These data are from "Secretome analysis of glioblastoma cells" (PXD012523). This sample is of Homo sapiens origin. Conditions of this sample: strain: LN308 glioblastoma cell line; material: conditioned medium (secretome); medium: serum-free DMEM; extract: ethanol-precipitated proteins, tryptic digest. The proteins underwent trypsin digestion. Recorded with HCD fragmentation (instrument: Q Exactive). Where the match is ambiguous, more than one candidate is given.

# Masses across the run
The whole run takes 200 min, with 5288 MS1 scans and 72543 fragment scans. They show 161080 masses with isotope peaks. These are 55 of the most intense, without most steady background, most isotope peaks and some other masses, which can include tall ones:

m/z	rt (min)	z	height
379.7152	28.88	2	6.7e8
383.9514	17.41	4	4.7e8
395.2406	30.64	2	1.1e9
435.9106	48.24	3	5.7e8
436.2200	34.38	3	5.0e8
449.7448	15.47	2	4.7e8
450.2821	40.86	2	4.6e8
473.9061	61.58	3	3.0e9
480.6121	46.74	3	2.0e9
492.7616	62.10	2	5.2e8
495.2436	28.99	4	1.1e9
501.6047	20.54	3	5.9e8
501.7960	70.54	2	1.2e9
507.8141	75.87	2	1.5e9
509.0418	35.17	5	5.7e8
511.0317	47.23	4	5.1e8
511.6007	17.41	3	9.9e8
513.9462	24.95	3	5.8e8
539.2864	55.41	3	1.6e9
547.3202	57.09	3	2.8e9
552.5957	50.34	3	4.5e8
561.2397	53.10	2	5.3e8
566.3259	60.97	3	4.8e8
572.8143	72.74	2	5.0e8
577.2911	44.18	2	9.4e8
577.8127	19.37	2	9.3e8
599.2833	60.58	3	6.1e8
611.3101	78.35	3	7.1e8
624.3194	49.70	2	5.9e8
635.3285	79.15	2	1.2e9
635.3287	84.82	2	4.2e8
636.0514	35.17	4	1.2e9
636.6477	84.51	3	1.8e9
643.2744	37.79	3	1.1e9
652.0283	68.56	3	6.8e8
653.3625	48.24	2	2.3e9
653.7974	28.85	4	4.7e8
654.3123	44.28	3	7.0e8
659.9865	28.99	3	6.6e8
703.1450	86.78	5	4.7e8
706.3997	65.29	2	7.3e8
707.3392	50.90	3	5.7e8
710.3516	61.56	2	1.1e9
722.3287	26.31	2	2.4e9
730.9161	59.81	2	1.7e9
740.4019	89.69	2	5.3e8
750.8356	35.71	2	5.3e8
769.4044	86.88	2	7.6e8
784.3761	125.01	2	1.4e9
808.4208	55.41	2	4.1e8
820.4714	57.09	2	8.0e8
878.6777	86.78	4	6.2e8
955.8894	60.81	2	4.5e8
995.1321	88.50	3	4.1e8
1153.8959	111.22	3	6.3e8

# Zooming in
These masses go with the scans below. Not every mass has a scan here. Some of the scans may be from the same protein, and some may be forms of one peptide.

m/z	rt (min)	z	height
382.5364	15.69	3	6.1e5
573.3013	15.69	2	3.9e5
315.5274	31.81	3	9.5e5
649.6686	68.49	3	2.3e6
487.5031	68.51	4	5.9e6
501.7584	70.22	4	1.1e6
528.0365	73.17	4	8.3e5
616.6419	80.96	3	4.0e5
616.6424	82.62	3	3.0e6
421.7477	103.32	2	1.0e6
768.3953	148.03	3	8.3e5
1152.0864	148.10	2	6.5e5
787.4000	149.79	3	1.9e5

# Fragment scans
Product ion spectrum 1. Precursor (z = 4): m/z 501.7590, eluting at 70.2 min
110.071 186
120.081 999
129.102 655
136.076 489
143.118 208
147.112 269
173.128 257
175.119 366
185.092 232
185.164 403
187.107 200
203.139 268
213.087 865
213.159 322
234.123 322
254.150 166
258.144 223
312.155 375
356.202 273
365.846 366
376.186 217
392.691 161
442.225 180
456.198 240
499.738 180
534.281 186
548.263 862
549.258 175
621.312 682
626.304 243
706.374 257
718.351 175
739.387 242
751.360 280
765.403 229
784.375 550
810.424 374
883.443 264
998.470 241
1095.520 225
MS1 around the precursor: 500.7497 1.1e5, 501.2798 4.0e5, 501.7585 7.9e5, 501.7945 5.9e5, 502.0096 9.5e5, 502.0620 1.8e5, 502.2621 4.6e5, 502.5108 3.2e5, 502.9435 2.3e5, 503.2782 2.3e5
Rank 1: [+57.0215]-GFGHIGIAVPDVYSAC[+57.0215]KR (confidence 0.50); alternatively GFGH[+57.0215]IGIAVPDVYSAC[+57.0215]KR (confidence 0.20)
The peaks do not settle the modification site.
Source protein: Lactoylglutathione lyase (GLO1, Q04760), if the peptide is right
Fragment annotation (top candidate): 175.119 y1 | 534.281 y4 | 621.312 y5 | 784.375 y6 | 392.691 y6++ | 883.443 y7 | 442.225 y7++ | 998.470 y8 | 499.738 y8++ | 1095.520 y9 | 548.263 y9++ | 365.846 y9+++ | 456.198 b4 | 626.304 b6 | 739.387 b7 | 810.424 b8 | 234.123 a2 | 185.092 int(PD-CO) | 213.087 int(PD) | 312.155 int(VPD) | 110.071 imm. H | 120.081 imm. F | 136.076 imm. Y

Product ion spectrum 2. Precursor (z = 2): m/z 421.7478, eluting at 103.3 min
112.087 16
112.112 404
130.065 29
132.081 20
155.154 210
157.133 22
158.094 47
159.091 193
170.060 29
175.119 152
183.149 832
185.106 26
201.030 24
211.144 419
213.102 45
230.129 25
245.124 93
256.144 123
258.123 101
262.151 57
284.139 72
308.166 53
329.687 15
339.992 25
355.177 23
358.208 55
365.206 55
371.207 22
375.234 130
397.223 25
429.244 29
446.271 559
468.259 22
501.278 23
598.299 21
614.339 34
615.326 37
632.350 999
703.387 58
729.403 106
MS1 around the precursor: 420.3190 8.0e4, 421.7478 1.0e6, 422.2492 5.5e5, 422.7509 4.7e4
Rank 1: [+26.0157]-IAWALSR (confidence 0.75)
Source protein: Lactoylglutathione lyase (GLO1, Q04760), if the peptide is right
Fragment annotation: 175.119 y1 | 262.151 y2 | 375.234 y3 | 446.271 y4 | 632.350 y5 | 703.387 y6 | 211.144 b2 | 397.223 b3 | 468.259 b4 | 158.094 y1-NH3 | 245.124 y2-NH3 | 358.208 y3-NH3 | 429.244 y4-NH3 | 614.339 y5-H2O | 615.326 y5-NH3 | 308.166 y5-NH3++ | 112.112 a1 | 183.149 a2 | 230.129 int(AW-CO) | 258.123 int(AW) | 371.207 int(WAL) | 112.087 imm. R-NH3 | 159.091 imm. W

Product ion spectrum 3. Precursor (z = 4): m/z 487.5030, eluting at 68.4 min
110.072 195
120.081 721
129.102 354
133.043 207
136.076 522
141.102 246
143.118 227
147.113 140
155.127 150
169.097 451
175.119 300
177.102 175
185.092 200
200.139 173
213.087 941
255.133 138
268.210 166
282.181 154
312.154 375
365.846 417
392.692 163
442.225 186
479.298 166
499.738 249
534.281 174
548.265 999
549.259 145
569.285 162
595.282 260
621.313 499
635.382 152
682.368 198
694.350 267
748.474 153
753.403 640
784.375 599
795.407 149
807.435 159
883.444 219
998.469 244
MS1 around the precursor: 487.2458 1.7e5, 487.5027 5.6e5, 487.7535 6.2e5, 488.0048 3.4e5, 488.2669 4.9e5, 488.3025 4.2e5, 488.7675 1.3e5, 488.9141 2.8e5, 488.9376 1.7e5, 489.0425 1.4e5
Rank 1: GFGHIGIAVPDVYSAC[+57.0215]KR (confidence 0.99)
Source protein: Lactoylglutathione lyase (GLO1, Q04760)
Fragment annotation: 175.119 y1 | 534.281 y4 | 621.313 y5 | 784.375 y6 | 392.692 y6++ | 883.444 y7 | 442.225 y7++ | 998.469 y8 | 499.738 y8++ | 548.265 y9++ | 365.846 y9+++ | 569.285 b6 | 682.368 b7 | 753.403 b8 | 177.102 a2 | 185.092 int(PD-CO) | 213.087 int(PD) | 312.154 int(VPD) | 110.072 imm. H | 120.081 imm. F | 133.043 imm. C(cam) | 136.076 imm. Y

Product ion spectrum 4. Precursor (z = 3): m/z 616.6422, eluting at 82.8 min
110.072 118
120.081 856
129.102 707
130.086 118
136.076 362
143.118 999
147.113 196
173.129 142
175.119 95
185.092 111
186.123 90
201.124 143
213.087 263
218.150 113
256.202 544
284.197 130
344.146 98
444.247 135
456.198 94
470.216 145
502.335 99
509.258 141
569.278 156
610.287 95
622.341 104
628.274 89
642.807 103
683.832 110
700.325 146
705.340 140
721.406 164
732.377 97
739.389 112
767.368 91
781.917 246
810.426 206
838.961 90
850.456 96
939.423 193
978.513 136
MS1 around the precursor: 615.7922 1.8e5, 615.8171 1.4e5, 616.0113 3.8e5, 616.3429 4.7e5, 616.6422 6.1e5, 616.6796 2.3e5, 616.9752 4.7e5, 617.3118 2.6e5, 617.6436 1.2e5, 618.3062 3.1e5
Rank 1: GFGH[+57.0215]IGIAVPDVYSAC[+57.0215]K (confidence 0.20); alternatively [+57.0215]-GFGHIGIAVPDVYSAC[+57.0215]K (confidence 0.20)
The peaks do not settle the modification site.
Source protein: Lactoylglutathione lyase (GLO1, Q04760), if the peptide is right
Fragment annotation (top candidate): 147.113 y1 | 628.274 y5 | 939.423 y8 | 470.216 y8++ | 456.198 b4 | 569.278 b5 | 739.389 b7 | 810.426 b8 | 129.102 y1-H2O | 130.086 y1-NH3 | 284.197 int(IGI) | 110.072 imm. H | 120.081 imm. F | 136.076 imm. Y

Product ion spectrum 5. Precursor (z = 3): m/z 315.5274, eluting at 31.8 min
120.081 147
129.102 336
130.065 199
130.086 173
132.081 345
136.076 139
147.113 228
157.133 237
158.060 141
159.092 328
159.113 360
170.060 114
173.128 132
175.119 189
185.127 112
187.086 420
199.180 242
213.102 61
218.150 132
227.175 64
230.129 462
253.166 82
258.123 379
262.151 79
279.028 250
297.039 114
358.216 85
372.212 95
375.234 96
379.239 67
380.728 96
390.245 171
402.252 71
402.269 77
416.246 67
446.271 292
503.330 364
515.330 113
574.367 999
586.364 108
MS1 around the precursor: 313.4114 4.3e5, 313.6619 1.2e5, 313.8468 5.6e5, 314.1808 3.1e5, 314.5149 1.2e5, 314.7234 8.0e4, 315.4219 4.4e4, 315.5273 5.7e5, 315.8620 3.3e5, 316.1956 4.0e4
Rank 1: IAWALSRK (confidence 0.99)
Source protein: Lactoylglutathione lyase (GLO1, Q04760)
Fragment annotation: 147.113 y1 | 390.245 y3 | 503.330 y4 | 574.367 y5 | 380.728 y6++ | 416.246 y7++ | 185.127 b2 | 129.102 y1-H2O | 130.086 y1-NH3 | 372.212 y6-NH3++ | 157.133 a2 | 159.092 imm. W

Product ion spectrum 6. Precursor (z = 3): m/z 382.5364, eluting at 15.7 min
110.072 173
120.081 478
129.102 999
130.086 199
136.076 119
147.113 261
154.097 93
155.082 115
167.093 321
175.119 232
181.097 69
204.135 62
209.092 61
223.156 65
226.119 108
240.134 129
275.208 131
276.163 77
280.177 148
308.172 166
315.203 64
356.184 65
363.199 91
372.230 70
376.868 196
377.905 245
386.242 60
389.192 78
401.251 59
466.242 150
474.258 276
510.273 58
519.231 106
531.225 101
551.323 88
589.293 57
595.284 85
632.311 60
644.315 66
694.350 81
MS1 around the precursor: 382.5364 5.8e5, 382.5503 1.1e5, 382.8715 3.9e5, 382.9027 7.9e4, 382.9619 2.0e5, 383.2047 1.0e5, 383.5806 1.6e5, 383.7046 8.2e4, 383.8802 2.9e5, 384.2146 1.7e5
Rank 1: [+57.0215]-HLTGEFEKK (confidence 0.40); alternatively H[+57.0215]LTGEFEKK (confidence 0.35)
The peaks do not settle the modification site.
Source protein: GTP-binding nuclear protein Ran (RAN, P62826), if the peptide is right
Fragment annotation (top candidate): 147.113 y1 | 275.208 y2 | 551.323 y4 | 276.163 y4++ | 308.172 b2 | 466.242 b4 | 595.284 b5 | 129.102 y1-H2O | 130.086 y1-NH3 | 386.242 y3-H2O | 167.093 a1 | 280.177 a2 | 110.072 imm. H | 120.081 imm. F

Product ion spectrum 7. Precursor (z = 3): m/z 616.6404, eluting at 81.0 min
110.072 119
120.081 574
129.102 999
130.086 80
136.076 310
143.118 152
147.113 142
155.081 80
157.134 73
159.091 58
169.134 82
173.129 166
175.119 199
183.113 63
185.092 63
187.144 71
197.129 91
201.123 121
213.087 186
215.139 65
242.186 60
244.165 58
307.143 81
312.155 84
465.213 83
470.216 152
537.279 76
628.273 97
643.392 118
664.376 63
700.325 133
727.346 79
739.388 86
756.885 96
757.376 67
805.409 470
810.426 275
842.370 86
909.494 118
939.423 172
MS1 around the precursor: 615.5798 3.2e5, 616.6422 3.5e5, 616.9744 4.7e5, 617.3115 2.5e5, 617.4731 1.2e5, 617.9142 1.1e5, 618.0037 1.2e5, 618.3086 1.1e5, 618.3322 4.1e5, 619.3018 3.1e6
Rank 1: [+57.0215]-GFGHIGIAVPDVYSAC[+57.0215]K (confidence 0.40); alternatively GFGH[+57.0215]IGIAVPDVYSAC[+57.0215]K (confidence 0.25)
The peaks do not settle the modification site.
Source protein: Lactoylglutathione lyase (GLO1, Q04760), if the peptide is right
Fragment annotation (top candidate): 147.113 y1 | 307.143 y2 | 465.213 y4 | 628.273 y5 | 727.346 y6 | 842.370 y7 | 939.423 y8 | 470.216 y8++ | 739.388 b7 | 810.426 b8 | 909.494 b9 | 129.102 y1-H2O | 130.086 y1-NH3 | 756.885 y14-NH3++ | 169.134 int(VP-CO) | 185.092 int(PD-CO) | 197.129 int(VP) | 213.087 int(PD) | 312.155 int(VPD) | 110.072 imm. H | 120.081 imm. F | 136.076 imm. Y

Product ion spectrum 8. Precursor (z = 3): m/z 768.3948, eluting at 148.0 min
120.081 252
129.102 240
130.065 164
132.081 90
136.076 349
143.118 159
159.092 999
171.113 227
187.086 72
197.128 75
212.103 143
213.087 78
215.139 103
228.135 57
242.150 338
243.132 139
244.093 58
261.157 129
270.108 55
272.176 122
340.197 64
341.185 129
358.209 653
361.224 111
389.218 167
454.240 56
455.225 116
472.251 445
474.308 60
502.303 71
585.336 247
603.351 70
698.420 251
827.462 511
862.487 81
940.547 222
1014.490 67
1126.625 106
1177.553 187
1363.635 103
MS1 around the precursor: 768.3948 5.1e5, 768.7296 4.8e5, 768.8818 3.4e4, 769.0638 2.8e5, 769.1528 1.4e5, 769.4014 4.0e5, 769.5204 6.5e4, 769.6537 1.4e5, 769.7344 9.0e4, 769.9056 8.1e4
Rank 1: GLAFIQDPDGYWIEILNPNK (confidence 0.99)
Source protein: Lactoylglutathione lyase (GLO1, Q04760)
Fragment annotation: 261.157 y2 | 358.209 y3 | 472.251 y4 | 585.336 y5 | 698.420 y6 | 827.462 y7 | 940.547 y8 | 1126.625 y9 | 171.113 b2 | 242.150 b3 | 389.218 b4 | 502.303 b5 | 1014.490 b10 | 1177.553 b11 | 1363.635 b12 | 129.102 y1-H2O | 340.197 y3-H2O | 341.185 y3-NH3 | 454.240 y4-H2O | 455.225 y4-NH3 | 143.118 a2 | 361.224 a4 | 474.308 a5 | 212.103 int(NP) | 213.087 int(DP) | 215.139 int(IE-CO) | 228.135 int(LN) | 243.132 int(IE) | 244.093 int(QD) | 270.108 int(PDG) | 120.081 imm. F | 136.076 imm. Y | 159.092 imm. W

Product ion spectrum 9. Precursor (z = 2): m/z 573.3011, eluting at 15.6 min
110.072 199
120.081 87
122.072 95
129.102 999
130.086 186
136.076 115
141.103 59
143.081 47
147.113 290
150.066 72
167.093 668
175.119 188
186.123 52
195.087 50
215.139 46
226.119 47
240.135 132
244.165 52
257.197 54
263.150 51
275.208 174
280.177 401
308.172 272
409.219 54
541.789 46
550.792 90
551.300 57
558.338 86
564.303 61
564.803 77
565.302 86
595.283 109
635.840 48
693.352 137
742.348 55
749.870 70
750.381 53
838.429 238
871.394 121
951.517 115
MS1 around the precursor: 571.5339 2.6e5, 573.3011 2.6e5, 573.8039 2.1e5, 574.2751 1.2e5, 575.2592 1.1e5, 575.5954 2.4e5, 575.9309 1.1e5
Rank 1: H[+57.0215]LTGEFEKK (confidence 0.55); alternatively [+57.0215]-HLTGEFEKK (confidence 0.35)
The peaks do not settle the modification site.
Source protein: GTP-binding nuclear protein Ran (RAN, P62826)
Fragment annotation (top candidate): 147.113 y1 | 275.208 y2 | 838.429 y7 | 951.517 y8 | 308.172 b2 | 409.219 b3 | 595.283 b5 | 742.348 b6 | 871.394 b7 | 129.102 y1-H2O | 130.086 y1-NH3 | 257.197 y2-H2O | 167.093 a1 | 280.177 a2 | 215.139 int(LT) | 110.072 imm. H | 120.081 imm. F

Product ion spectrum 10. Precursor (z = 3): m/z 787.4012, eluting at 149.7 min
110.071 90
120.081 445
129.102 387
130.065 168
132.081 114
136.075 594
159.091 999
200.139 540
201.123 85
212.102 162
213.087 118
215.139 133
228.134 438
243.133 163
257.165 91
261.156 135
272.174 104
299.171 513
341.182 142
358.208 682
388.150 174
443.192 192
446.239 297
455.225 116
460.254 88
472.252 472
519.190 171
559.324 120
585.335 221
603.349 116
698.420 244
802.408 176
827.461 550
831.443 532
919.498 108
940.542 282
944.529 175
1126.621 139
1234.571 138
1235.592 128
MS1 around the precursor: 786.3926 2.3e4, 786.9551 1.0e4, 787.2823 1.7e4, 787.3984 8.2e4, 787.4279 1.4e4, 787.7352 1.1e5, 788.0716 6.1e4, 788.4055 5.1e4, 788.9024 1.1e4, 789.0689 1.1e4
Against scan 8, the neutral mass is about 57.02 Da heavier. The peaks in common include that scan's y2, y3, y4, y5, y6, y7, y8 and y9. Shifted by that mass: scan 8's b2 to 228.134, b3 to 299.171, b4 to 446.239, b5 to 559.324, b11 to 1234.571.
Rank 1: [+57.0215]-GLAFIQDPDGYWIEILNPNK (confidence 0.75)
Source protein: Lactoylglutathione lyase (GLO1, Q04760), if the peptide is right
Fragment annotation: 261.156 y2 | 358.208 y3 | 472.252 y4 | 585.335 y5 | 698.420 y6 | 827.461 y7 | 940.542 y8 | 1126.621 y9 | 228.134 b2 | 299.171 b3 | 446.239 b4 | 559.324 b5 | 802.408 b7 | 1234.571 b11 | 129.102 y1-H2O | 341.182 y3-NH3 | 455.225 y4-NH3 | 200.139 a2 | 212.102 int(NP) | 213.087 int(DP) | 215.139 int(IE-CO) | 243.133 int(IE) | 460.254 int(AFIQ) | 120.081 imm. F | 136.075 imm. Y | 159.091 imm. W

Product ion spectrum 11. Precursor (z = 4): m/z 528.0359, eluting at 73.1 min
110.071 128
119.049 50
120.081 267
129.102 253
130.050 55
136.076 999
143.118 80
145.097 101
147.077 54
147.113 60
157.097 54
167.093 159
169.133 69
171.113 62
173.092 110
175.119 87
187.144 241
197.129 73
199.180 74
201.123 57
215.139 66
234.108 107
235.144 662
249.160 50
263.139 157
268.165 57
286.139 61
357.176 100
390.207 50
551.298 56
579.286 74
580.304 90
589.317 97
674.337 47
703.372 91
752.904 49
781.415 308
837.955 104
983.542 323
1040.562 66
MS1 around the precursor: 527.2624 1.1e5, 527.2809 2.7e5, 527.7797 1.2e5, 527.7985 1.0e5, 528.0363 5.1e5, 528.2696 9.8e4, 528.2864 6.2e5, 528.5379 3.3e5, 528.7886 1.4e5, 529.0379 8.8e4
Rank 1: YVATLGVEVH[+57.0215]PLVFHTNR (confidence 0.70)
Source protein: GTP-binding nuclear protein Ran (RAN, P62826), if the peptide is right
Fragment annotation: 175.119 y1 | 390.207 y3 | 674.337 y5 | 983.542 y8 | 589.317 y9++ | 703.372 y11++ | 752.904 y12++ | 781.415 y13++ | 837.955 y14++ | 263.139 b2 | 580.304 y9-H2O++ | 235.144 a2 | 129.102 int(GV-CO) | 143.118 int(VA-CO) | 145.097 int(AT-CO) | 157.097 int(GV) | 171.113 int(VA) | 173.092 int(AT) | 187.144 int(TL-CO) | 197.129 int(TL-H2O) | 215.139 int(TL) | 286.139 int(GVE) | 110.071 imm. H | 120.081 imm. F | 136.076 imm. Y

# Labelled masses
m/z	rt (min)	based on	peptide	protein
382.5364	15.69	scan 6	[+57.0215]-HLTGEFEKK (only a guess)	RAN, if the peptide is right
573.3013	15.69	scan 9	H[+57.0215]LTGEFEKK (site uncertain)	RAN
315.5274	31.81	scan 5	IAWALSRK	GLO1
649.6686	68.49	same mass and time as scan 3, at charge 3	GFGHIGIAVPDVYSAC[+57.0215]KR	GLO1
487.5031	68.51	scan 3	GFGHIGIAVPDVYSAC[+57.0215]KR	GLO1
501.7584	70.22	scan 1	[+57.0215]-GFGHIGIAVPDVYSAC[+57.0215]KR (uncertain)	GLO1, if the peptide is right
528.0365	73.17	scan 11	YVATLGVEVH[+57.0215]PLVFHTNR (uncertain)	RAN, if the peptide is right
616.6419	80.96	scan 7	[+57.0215]-GFGHIGIAVPDVYSAC[+57.0215]K (only a guess)	GLO1, if the peptide is right
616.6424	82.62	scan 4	GFGH[+57.0215]IGIAVPDVYSAC[+57.0215]K (only a guess)	GLO1, if the peptide is right
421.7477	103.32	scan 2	[+26.0157]-IAWALSR (uncertain)	GLO1, if the peptide is right
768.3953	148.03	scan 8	GLAFIQDPDGYWIEILNPNK	GLO1
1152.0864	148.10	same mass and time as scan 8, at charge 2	GLAFIQDPDGYWIEILNPNK	GLO1
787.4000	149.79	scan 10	[+57.0215]-GLAFIQDPDGYWIEILNPNK (uncertain)	GLO1, if the peptide is right

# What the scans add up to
- Scans 3, 5 and 8: 3 peptides of Lactoylglutathione lyase (GLO1, Q04760). These scans cover residues 89-96, 124-141 and 160-179 of its 184 residues. Scans 1, 2, 4, 7 and 10 may belong here too.